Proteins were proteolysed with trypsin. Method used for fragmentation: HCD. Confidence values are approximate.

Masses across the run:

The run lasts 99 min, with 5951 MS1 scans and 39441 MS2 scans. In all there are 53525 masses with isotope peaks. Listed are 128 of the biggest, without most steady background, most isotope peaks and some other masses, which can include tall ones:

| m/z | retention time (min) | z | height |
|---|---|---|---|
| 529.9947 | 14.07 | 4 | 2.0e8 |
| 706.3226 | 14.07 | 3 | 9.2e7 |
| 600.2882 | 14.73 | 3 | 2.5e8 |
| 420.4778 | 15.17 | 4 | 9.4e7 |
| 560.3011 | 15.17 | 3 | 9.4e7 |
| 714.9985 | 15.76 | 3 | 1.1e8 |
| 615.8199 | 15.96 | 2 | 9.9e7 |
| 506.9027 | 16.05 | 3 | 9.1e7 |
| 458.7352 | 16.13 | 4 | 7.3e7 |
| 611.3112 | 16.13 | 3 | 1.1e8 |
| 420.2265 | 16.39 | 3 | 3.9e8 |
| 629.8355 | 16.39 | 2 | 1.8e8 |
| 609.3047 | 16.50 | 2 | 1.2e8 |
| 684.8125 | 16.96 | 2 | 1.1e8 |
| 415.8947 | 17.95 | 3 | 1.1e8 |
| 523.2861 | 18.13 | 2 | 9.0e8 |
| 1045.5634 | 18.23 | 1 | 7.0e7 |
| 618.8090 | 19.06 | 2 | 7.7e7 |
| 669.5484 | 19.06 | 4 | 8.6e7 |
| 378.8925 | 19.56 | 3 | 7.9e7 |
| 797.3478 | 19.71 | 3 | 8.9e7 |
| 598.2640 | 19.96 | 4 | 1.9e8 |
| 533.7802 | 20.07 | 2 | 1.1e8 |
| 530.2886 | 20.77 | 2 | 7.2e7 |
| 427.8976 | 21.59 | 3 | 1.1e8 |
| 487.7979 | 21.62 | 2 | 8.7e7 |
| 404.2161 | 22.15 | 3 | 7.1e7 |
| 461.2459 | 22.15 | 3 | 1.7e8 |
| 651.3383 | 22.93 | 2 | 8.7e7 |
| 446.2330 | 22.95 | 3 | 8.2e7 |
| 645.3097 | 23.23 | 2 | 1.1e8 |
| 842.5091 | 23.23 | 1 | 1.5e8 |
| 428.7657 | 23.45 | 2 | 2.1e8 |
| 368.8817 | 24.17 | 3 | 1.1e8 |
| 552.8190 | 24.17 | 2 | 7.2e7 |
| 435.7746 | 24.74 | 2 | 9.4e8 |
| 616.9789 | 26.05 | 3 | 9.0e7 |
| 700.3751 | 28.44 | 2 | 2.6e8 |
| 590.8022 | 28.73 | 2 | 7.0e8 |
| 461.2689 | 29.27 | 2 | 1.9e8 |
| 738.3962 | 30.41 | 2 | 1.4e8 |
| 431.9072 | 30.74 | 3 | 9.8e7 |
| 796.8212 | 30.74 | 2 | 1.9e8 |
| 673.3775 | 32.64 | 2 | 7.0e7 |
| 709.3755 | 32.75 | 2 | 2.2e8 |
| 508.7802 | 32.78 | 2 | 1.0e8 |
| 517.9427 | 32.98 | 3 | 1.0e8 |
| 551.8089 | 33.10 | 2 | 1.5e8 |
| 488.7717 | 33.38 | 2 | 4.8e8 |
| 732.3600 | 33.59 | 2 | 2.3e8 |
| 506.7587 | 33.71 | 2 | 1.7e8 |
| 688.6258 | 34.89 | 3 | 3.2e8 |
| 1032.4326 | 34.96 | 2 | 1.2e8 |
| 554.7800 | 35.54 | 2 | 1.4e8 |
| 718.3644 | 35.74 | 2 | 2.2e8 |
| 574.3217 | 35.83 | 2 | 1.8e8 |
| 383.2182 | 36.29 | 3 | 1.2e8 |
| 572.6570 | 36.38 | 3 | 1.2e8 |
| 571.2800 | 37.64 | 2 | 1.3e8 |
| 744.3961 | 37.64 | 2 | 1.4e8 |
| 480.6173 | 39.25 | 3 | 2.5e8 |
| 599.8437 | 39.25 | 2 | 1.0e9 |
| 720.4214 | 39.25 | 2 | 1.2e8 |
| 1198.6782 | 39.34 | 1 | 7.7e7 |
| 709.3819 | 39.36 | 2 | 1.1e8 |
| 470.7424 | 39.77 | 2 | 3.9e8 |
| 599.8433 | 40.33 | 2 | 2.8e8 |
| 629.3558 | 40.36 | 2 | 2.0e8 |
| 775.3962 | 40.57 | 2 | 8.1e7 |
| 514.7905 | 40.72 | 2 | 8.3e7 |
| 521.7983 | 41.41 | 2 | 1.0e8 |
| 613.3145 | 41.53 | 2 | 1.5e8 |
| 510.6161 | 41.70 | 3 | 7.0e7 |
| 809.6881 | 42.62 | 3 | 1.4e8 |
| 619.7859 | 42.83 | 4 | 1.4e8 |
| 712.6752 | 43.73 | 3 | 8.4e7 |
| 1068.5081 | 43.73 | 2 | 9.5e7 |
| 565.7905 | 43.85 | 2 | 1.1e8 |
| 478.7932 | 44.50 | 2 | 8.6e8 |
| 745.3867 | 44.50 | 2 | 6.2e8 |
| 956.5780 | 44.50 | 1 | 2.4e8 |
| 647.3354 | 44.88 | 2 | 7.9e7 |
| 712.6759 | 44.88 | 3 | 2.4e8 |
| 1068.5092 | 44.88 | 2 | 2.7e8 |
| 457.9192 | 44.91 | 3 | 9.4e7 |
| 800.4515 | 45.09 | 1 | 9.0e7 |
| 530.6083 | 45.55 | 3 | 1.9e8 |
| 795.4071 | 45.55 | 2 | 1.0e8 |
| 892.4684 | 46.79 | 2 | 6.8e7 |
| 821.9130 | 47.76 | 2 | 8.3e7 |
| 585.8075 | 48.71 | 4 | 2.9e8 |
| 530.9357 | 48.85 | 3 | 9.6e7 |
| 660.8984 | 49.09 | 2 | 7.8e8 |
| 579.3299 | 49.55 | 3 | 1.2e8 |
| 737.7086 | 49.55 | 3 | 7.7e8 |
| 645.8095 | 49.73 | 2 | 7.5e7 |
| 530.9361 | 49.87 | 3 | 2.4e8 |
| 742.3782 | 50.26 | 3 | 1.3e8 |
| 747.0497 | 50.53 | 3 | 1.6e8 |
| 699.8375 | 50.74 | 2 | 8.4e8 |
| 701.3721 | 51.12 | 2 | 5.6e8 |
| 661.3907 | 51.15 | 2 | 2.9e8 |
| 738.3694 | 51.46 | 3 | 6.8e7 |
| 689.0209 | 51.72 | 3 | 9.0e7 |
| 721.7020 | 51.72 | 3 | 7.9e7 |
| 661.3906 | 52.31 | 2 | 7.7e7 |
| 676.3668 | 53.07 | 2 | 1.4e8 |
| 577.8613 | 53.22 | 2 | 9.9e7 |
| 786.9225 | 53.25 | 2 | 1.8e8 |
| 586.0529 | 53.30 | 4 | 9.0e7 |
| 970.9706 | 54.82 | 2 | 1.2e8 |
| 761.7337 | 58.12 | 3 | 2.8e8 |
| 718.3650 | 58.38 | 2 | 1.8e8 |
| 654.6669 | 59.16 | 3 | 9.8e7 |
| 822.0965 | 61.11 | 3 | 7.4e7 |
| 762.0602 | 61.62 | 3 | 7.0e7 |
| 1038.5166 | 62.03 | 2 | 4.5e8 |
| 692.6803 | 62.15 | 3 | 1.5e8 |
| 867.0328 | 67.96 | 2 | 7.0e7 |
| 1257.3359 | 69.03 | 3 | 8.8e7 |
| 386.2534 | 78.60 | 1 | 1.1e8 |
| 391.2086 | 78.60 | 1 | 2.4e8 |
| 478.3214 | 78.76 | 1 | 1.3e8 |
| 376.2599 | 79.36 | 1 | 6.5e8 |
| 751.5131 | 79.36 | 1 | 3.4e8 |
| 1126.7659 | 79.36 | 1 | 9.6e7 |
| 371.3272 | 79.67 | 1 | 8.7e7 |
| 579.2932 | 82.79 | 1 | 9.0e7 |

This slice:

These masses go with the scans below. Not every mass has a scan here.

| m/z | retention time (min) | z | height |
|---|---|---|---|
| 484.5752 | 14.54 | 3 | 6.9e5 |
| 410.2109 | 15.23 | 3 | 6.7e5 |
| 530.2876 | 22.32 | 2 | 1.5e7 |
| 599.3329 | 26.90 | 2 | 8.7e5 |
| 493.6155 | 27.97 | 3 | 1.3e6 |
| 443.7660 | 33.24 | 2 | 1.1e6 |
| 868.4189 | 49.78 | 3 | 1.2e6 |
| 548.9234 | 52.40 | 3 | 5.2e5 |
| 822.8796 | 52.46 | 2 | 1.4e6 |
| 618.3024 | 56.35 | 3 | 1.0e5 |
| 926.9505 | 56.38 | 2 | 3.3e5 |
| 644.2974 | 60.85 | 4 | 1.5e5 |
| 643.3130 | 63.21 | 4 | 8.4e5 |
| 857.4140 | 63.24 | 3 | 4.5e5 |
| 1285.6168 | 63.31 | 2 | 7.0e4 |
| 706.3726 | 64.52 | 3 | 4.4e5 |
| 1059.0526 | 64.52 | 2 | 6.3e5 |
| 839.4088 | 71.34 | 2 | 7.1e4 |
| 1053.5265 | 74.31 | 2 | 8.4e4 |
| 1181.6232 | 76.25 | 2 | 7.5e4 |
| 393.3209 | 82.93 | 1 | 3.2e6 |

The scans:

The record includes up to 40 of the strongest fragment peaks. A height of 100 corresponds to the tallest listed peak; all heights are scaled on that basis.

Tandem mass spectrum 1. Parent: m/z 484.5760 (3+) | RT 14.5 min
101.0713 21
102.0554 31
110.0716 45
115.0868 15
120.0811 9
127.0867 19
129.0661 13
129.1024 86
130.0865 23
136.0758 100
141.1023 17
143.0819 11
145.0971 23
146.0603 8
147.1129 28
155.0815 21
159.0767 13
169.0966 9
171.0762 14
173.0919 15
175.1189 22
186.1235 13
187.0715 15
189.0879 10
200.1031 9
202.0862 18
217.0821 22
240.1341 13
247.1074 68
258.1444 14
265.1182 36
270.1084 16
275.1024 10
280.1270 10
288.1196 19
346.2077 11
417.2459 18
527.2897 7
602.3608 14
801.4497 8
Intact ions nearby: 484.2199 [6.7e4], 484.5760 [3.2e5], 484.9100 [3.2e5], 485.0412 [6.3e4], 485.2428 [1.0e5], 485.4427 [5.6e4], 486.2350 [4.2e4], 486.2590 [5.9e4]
Identified fragments:
| m/z | ion |
|---|---|
| 147.11 | y1 |
| 346.21 | y3 |
| 417.25 | y4 |
| 602.36 | y5 |
| 801.45 | y7 |
| 129.10 | y1-H2O |
| 130.09 | y1-NH3 |
| 258.14 | y2-NH3 |
| 275.10 | b2-H2O |
| 102.06 | a1 |
| 265.12 | a2 |
| 270.11 | internal-ATD-H2O |
| 288.12 | internal-ATD |
| 101.07 | immonium Q |
| 136.08 | immonium Y |
Proposed peptide: EYATDAAQK(+57.02)AAQK (possible)

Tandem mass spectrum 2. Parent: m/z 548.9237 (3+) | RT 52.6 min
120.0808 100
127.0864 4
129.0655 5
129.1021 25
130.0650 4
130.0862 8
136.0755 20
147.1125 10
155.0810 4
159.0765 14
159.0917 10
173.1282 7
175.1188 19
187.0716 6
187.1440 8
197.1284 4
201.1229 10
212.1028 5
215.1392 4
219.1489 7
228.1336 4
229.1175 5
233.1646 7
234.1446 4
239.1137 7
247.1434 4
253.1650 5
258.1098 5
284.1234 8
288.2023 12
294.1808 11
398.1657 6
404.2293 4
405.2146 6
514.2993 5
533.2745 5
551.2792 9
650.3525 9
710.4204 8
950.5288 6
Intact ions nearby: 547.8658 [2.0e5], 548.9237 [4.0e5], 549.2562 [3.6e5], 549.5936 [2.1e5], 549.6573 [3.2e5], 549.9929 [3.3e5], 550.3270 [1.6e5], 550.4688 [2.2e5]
Identified fragments:
| m/z | ion |
|---|---|
| 147.11 | y1 |
| 294.18 | y2 |
| 551.28 | y4 |
| 650.35 | y5 |
| 212.10 | b2 |
| 398.17 | b4 |
| 129.10 | y1-H2O |
| 130.09 | y1-NH3 |
| 404.23 | y3-H2O |
| 405.21 | y3-NH3 |
| 533.27 | y4-H2O |
| 127.09 | internal-PG-CO |
| 155.08 | internal-PG |
| 159.08 | internal-GE-CO |
| 187.07 | internal-GE |
| 201.12 | internal-VE-CO |
| 219.15 | internal-FV-CO |
| 229.12 | internal-VE |
| 247.14 | internal-FV |
| 258.11 | internal-EQ |
| 284.12 | internal-PGE |
| 120.08 | immonium F |
| 136.08 | immonium Y |
Proposed peptide: NPGEYSEAFVEQFK (probable)

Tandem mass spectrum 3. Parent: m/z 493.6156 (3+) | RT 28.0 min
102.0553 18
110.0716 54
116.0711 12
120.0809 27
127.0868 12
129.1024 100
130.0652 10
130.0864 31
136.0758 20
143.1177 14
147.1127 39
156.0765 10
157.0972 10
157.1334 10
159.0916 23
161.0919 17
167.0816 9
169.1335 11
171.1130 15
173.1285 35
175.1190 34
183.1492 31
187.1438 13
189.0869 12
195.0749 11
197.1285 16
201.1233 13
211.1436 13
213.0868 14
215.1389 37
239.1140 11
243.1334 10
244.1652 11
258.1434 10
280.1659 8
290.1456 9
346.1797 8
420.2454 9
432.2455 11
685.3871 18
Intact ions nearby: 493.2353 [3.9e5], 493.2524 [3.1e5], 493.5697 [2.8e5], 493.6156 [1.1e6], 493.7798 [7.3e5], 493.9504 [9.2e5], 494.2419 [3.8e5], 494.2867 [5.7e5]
Identified fragments:
| m/z | ion |
|---|---|
| 147.11 | y1 |
| 420.25 | y4 |
| 157.10 | b2 |
| 130.09 | y1-NH3 |
| 129.10 | a2 |
| 110.07 | immonium H |
Proposed peptide: GVPLTQHNLVSSVK (possible)

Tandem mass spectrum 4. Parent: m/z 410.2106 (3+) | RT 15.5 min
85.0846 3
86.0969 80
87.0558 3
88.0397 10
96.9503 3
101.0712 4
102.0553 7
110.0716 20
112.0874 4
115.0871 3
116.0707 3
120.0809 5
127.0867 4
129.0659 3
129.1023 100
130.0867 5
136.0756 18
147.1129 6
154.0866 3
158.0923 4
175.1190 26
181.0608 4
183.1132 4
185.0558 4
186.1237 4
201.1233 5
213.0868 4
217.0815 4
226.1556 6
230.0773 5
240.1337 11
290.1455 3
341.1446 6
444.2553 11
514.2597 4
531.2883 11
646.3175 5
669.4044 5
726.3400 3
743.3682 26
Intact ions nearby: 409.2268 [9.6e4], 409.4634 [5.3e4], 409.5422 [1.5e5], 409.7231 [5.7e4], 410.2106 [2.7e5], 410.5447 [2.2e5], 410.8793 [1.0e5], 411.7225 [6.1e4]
Identified fragments:
| m/z | ion |
|---|---|
| 175.12 | y1 |
| 290.15 | y2 |
| 531.29 | y4 |
| 646.32 | y5 |
| 743.37 | y6 |
| 158.09 | y1-NH3 |
| 514.26 | y4-NH3 |
| 726.34 | y6-NH3 |
| 201.12 | a2 |
| 341.14 | internal-PDQ |
| 86.10 | immonium L/I |
| 88.04 | immonium D |
| 101.07 | immonium Q |
| 102.06 | immonium E |
| 112.09 | immonium R-NH3 |
Proposed peptide: LDEKPDQIDR (confident)

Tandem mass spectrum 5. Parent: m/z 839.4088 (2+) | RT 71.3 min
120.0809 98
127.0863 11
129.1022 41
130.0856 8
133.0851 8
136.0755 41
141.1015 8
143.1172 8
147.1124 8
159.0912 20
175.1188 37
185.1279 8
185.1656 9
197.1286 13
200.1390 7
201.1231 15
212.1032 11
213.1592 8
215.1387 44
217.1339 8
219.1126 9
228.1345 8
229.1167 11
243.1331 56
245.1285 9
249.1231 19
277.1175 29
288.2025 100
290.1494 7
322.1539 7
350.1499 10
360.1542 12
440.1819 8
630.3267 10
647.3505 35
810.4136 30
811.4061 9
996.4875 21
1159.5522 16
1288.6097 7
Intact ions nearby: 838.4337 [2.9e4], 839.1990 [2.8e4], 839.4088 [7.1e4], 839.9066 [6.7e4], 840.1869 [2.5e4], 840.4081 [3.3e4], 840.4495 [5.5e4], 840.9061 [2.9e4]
Identified fragments:
| m/z | ion |
|---|---|
| 175.12 | y1 |
| 288.20 | y2 |
| 647.35 | y5 |
| 810.41 | y6 |
| 996.49 | y7 |
| 1159.55 | y8 |
| 1288.61 | y9 |
| 243.13 | b2 |
| 630.33 | y5-NH3 |
| 215.14 | a2 |
| 201.12 | internal-DL-CO |
| 217.13 | internal-PF-CO |
| 229.12 | internal-DL |
| 245.13 | internal-PF |
| 249.12 | internal-EF-CO |
| 277.12 | internal-EF |
| 322.15 | internal-YW-CO |
| 350.15 | internal-YW |
| 360.15 | internal-PFD |
| 440.18 | internal-FEY |
| 120.08 | immonium F |
| 136.08 | immonium Y |
| 159.09 | immonium W |
Proposed peptide: LEFEYWYPFDLR (probable)

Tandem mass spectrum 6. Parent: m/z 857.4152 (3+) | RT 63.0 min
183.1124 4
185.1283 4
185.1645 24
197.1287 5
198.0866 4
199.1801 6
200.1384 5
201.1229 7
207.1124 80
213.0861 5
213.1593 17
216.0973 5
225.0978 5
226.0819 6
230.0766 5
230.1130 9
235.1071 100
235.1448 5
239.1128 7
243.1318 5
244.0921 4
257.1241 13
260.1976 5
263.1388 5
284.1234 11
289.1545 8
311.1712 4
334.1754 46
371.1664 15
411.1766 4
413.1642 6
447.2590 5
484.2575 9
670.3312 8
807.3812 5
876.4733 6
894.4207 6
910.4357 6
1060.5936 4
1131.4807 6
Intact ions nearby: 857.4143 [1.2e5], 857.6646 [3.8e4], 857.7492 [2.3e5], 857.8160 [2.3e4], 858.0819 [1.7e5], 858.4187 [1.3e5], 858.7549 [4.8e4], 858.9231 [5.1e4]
Identified fragments:
| m/z | ion |
|---|---|
| 257.12 | y2 |
| 371.17 | y3 |
| 670.33 | y5 |
| 807.38 | y6 |
| 235.11 | b2 |
| 334.18 | b3 |
| 447.26 | b4 |
| 239.11 | y2-H2O |
| 207.11 | a2 |
| 183.11 | internal-VT-H2O |
| 185.16 | internal-VI-CO |
| 198.09 | internal-NT-H2O |
| 201.12 | internal-VT |
| 213.16 | internal-VI |
| 216.10 | internal-NT |
| 230.08 | internal-ND |
| 235.14 | internal-YV-CO |
| 263.14 | internal-YV |
Proposed peptide: AYVIVNDSC(+57.02)YHQLVTHWLNTH (probable)

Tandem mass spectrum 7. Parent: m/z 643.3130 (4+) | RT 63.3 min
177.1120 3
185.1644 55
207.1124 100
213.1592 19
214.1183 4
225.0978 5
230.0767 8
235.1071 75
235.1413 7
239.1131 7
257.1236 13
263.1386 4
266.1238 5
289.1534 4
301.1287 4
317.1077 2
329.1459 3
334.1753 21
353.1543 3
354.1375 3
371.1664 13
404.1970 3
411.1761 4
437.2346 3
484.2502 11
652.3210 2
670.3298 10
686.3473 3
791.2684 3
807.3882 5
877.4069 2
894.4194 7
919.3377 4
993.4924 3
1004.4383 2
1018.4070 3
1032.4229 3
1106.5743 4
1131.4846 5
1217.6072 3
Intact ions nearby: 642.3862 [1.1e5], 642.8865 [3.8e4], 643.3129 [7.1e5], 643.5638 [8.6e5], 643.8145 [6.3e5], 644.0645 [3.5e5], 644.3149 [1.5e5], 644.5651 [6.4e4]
Same neutral mass as scan 6, at another charge and at about the same time. Recurring here: scan 6's b2, b3, y2, y3, y5 and y6.
Identified fragments:
| m/z | ion |
|---|---|
| 257.12 | y2 |
| 371.17 | y3 |
| 484.25 | y4 |
| 670.33 | y5 |
| 807.39 | y6 |
| 404.20 | y6++ |
| 235.11 | b2 |
| 334.18 | b3 |
| 239.11 | y2-H2O |
| 353.15 | y3-H2O |
| 354.14 | y3-NH3 |
| 652.32 | y5-H2O |
| 207.11 | a2 |
| 185.16 | internal-VI-CO |
| 213.16 | internal-VI |
| 214.12 | internal-VN |
| 230.08 | internal-ND |
| 235.14 | internal-YV-CO |
| 263.14 | internal-YV |
| 266.12 | internal-HQ |
| 301.13 | internal-YH |
| 317.11 | internal-NDS |
| 329.15 | internal-VND |
Proposed peptide: AYVIVNDSC(+57.02)YHQLVTHWLNTH (probable)

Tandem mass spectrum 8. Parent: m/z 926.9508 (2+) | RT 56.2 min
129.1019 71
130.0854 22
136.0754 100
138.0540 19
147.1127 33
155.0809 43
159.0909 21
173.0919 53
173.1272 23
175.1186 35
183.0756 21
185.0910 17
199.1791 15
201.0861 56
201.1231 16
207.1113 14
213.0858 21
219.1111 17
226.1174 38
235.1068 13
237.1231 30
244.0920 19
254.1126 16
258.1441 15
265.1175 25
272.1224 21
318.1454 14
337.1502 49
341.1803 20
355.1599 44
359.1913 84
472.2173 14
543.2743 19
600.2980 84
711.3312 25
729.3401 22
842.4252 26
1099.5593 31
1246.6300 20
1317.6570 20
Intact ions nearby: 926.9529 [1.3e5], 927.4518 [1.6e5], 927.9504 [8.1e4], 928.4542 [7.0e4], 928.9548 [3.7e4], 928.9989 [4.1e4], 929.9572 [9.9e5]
Identified fragments:
| m/z | ion |
|---|---|
| 147.11 | y1 |
| 359.19 | y3 |
| 543.27 | y5 |
| 600.30 | y6 |
| 729.34 | y7 |
| 842.43 | y8 |
| 1099.56 | y11 |
| 1246.63 | y12 |
| 1317.66 | y13 |
| 201.09 | b2 |
| 272.12 | b3 |
| 129.10 | y1-H2O |
| 130.09 | y1-NH3 |
| 341.18 | y3-H2O |
| 711.33 | y7-H2O |
| 183.08 | b2-H2O |
| 254.11 | b3-H2O |
| 355.16 | b4-H2O |
| 173.09 | a2 |
| 155.08 | internal-GP |
| 173.13 | internal-SI-CO |
| 185.09 | internal-PS |
| 201.12 | internal-SI |
| 207.11 | internal-YA-CO |
| 213.09 | internal-PD |
| 219.11 | internal-AF |
| 235.11 | internal-YA |
| 237.12 | internal-TY-CO |
| 258.14 | internal-GSI |
| 265.12 | internal-TY |
| 136.08 | immonium Y |
Proposed peptide: EAATYAFGSILEGPSPDK (confident)

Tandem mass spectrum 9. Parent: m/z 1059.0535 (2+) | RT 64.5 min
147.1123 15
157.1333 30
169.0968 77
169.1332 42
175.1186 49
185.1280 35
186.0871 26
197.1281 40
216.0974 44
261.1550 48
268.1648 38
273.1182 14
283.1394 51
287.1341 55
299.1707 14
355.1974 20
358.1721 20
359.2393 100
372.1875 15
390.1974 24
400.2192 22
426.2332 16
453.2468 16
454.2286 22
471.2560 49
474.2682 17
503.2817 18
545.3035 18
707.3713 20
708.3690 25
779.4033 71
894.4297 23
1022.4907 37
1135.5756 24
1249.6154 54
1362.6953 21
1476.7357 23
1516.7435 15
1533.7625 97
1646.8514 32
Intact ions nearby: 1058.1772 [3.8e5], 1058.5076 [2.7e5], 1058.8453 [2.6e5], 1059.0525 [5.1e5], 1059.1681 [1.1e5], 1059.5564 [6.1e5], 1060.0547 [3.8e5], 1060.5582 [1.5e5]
Identified fragments:
| m/z | ion |
|---|---|
| 175.12 | y1 |
| 359.24 | y3 |
| 474.27 | y4 |
| 545.30 | y5 |
| 708.37 | y6 |
| 779.40 | y7 |
| 894.43 | y8 |
| 1022.49 | y9 |
| 1135.58 | y10 |
| 1249.62 | y11 |
| 1362.70 | y12 |
| 1476.74 | y13 |
| 1533.76 | y14 |
| 1646.85 | y15 |
| 185.13 | b2 |
| 400.22 | b4 |
| 471.26 | b5 |
| 1516.74 | y14-NH3 |
| 268.16 | b3-H2O |
| 453.25 | b5-H2O |
| 454.23 | b5-NH3 |
| 157.13 | a2 |
| 186.09 | internal-NA |
| 216.10 | internal-TN |
| 287.13 | internal-TNA |
| 299.17 | internal-NAI |
Proposed peptide: ALTNAIGNLNIQDAYADALR (confident)

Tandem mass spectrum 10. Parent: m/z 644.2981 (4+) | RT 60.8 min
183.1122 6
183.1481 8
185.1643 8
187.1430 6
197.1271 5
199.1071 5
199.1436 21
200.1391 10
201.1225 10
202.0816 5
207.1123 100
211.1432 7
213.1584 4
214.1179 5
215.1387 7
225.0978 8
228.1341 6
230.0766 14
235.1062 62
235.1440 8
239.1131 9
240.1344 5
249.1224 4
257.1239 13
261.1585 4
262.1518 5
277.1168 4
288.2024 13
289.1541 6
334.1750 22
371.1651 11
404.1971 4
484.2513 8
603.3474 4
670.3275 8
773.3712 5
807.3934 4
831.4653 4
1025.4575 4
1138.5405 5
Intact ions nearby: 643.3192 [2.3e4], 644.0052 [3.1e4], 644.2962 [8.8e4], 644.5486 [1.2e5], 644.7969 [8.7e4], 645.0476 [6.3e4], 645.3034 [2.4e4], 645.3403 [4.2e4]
Identified fragments:
| m/z | ion |
|---|---|
| 257.12 | y2 |
| 371.17 | y3 |
| 484.25 | y4 |
| 670.33 | y5 |
| 807.39 | y6 |
| 404.20 | y6++ |
| 1025.46 | y8 |
| 1138.54 | y9 |
| 235.11 | b2 |
| 334.18 | b3 |
| 239.11 | y2-H2O |
| 207.11 | a2 |
| 199.14 | internal-VV |
| 200.14 | internal-LN-CO |
| 202.08 | internal-ND-CO |
| 214.12 | internal-VN |
| 225.10 | internal-SH |
| 228.13 | internal-LN |
| 230.08 | internal-ND |
Proposed peptide: AYVVVNDSC(+57.02)YHQLMSHWLNTH (probable)

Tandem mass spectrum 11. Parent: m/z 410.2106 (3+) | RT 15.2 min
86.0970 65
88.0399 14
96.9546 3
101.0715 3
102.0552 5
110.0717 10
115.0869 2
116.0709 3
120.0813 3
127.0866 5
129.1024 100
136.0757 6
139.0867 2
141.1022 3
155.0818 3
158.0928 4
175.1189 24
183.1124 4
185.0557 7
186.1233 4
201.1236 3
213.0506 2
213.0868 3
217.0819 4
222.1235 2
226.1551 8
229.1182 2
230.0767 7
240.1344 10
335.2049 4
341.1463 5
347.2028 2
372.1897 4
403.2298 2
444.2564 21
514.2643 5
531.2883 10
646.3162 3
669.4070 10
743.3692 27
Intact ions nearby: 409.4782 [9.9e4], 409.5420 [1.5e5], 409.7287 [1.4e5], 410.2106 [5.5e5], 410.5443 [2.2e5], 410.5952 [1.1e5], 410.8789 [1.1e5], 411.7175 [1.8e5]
The same precursor as scan 4 and at about the same time. Shared peaks include scan 4's y1, y4, y5 and y6.
Identified fragments:
| m/z | ion |
|---|---|
| 175.12 | y1 |
| 403.23 | y3 |
| 531.29 | y4 |
| 646.32 | y5 |
| 743.37 | y6 |
| 372.19 | y6++ |
| 229.12 | b2 |
| 158.09 | y1-NH3 |
| 514.26 | y4-NH3 |
| 201.12 | a2 |
| 341.15 | internal-PDQ |
| 86.10 | immonium L/I |
| 88.04 | immonium D |
| 101.07 | immonium Q |
| 102.06 | immonium E |
Proposed peptide: LDEKPDQIDR (confident)

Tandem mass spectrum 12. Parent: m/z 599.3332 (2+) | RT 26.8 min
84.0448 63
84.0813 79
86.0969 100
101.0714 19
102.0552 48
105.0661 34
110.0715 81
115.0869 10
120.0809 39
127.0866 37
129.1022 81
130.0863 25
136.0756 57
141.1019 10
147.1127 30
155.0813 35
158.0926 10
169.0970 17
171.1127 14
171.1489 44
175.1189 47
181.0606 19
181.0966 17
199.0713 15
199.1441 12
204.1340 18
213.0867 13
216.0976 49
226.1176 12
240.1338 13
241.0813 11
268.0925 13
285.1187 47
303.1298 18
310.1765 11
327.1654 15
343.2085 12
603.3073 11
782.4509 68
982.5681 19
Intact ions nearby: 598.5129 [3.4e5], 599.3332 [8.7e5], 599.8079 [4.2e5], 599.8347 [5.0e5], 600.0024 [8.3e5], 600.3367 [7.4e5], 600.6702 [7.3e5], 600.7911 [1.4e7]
Identified fragments:
| m/z | ion |
|---|---|
| 175.12 | y1 |
| 343.21 | y3 |
| 782.45 | y7 |
| 982.57 | y9 |
| 216.10 | b2 |
| 303.13 | b3 |
| 158.09 | y1-NH3 |
| 199.07 | b2-NH3 |
| 285.12 | b3-H2O |
| 327.17 | internal-PTQ |
| 84.04 | immonium Q-NH3 |
| 86.10 | immonium L/I |
| 101.07 | immonium Q |
Proposed peptide: SQSLPTQLPAR (confident)

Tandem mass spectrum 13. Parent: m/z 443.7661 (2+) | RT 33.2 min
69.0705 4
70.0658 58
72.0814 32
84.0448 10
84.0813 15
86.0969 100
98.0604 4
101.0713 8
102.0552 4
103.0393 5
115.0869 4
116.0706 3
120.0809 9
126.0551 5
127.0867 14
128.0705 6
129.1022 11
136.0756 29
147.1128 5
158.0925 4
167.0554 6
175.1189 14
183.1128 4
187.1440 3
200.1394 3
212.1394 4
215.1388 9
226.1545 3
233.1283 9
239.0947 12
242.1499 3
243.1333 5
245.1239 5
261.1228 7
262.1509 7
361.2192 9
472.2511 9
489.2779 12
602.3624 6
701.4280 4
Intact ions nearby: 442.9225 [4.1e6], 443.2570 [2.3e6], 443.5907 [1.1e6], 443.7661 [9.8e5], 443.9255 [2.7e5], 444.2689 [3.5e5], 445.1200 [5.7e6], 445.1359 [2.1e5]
Identified fragments:
| m/z | ion |
|---|---|
| 147.11 | y1 |
| 243.13 | b2 |
| 129.10 | y1-H2O |
| 215.14 | a2 |
| 84.04 | immonium E-H2O |
| 84.08 | immonium K-NH3 |
| 86.10 | immonium L/I |
| 102.06 | immonium E |
Proposed peptide: LELEAALK (probable)

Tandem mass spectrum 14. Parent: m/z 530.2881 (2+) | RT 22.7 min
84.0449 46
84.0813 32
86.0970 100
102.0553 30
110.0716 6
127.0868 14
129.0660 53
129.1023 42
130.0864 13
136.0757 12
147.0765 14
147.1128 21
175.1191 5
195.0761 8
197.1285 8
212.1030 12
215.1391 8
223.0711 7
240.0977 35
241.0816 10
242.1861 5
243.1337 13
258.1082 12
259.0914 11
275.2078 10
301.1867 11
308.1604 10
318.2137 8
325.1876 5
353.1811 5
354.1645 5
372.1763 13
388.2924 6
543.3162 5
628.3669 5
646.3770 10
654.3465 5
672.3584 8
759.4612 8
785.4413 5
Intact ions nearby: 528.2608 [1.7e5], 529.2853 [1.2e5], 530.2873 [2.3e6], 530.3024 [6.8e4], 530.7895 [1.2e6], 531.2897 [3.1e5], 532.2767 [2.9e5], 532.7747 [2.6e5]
Identified fragments: no assignments
Proposed peptide: unknown

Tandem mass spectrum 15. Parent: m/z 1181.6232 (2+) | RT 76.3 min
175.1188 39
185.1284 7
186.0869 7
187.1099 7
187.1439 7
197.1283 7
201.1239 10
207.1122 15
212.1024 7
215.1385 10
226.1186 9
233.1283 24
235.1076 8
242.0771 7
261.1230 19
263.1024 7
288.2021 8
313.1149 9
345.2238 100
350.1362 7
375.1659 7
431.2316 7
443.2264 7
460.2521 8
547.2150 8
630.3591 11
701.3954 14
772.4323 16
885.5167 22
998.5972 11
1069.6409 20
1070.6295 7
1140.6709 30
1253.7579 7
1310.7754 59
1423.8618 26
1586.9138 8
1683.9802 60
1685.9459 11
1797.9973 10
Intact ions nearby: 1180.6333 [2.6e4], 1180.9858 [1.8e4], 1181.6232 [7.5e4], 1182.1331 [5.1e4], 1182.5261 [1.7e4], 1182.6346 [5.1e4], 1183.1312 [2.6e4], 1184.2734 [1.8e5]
Identified fragments:
| m/z | ion |
|---|---|
| 175.12 | y1 |
| 288.20 | y2 |
| 345.22 | y3 |
| 460.25 | y4 |
| 630.36 | y6 |
| 701.40 | y7 |
| 772.43 | y8 |
| 885.52 | y9 |
| 998.60 | y10 |
| 1069.64 | y11 |
| 1140.67 | y12 |
| 1253.76 | y13 |
| 1310.78 | y14 |
| 1423.86 | y15 |
| 1586.91 | y16 |
| 1683.98 | y17 |
| 235.11 | b2 |
| 350.14 | b3 |
| 443.23 | y4-NH3 |
| 547.22 | b6-H2O |
| 207.11 | a2 |
| 185.13 | internal-LA |
| 186.09 | internal-AN |
| 212.10 | internal-NP |
| 233.13 | internal-PY-CO |
| 261.12 | internal-PY |
| 263.10 | internal-FD |
| 375.17 | internal-NPY |
| 431.23 | internal-PYLG |
Proposed peptide: SFDGSANPYLGLAAILAAGIDGLR (possible); alternatively SFDGSANPYLGLAAIIAAGIDGLR (possible)

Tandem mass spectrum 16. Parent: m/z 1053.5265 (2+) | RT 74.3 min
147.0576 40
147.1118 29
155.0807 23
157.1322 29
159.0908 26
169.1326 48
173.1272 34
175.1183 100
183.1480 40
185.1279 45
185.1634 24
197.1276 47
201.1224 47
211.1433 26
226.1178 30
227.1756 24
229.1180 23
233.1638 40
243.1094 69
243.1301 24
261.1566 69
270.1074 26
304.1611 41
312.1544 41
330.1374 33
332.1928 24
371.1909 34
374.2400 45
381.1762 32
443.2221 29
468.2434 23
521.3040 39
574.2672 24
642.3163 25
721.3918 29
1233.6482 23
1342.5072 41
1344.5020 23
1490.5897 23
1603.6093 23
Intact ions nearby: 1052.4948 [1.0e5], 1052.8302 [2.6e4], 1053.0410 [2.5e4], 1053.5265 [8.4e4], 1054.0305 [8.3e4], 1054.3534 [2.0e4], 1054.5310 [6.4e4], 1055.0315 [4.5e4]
Identified fragments:
| m/z | ion |
|---|---|
| 147.11 | y1 |
| 261.16 | y2 |
| 374.24 | y3 |
| 521.30 | y4 |
| 721.39 | y6 |
| 1233.65 | y12 |
| 201.12 | b2 |
| 443.22 | b4 |
| 574.27 | b5 |
| 173.13 | a2 |
| 371.19 | internal-GLEA |
Proposed peptide: LSNQMGLEAAVEAAAEFLNK (probable)

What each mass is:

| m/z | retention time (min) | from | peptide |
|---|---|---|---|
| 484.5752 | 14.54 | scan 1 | EYATDAAQK(+57.02)AAQK (only a guess) |
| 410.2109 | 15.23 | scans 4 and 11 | LDEKPDQIDR |
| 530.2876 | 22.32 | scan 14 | no label |
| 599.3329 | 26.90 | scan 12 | SQSLPTQLPAR |
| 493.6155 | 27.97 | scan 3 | GVPLTQHNLVSSVK (uncertain) |
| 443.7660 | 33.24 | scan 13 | LELEAALK |
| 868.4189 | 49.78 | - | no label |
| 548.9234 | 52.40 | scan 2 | NPGEYSEAFVEQFK |
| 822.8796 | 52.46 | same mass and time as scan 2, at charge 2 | NPGEYSEAFVEQFK |
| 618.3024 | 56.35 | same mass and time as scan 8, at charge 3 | EAATYAFGSILEGPSPDK |
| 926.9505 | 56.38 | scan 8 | EAATYAFGSILEGPSPDK |
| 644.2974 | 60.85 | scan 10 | AYVVVNDSC(+57.02)YHQLMSHWLNTH |
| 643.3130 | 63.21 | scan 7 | AYVIVNDSC(+57.02)YHQLVTHWLNTH |
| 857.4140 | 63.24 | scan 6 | AYVIVNDSC(+57.02)YHQLVTHWLNTH |
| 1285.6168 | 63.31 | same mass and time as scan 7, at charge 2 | AYVIVNDSC(+57.02)YHQLVTHWLNTH |
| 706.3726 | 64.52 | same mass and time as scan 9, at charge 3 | ALTNAIGNLNIQDAYADALR |
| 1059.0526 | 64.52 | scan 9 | ALTNAIGNLNIQDAYADALR |
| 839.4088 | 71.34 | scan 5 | LEFEYWYPFDLR |
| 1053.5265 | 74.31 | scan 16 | LSNQMGLEAAVEAAAEFLNK |
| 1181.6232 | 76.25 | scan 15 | SFDGSANPYLGLAAILAAGIDGLR (I or L uncertain) |
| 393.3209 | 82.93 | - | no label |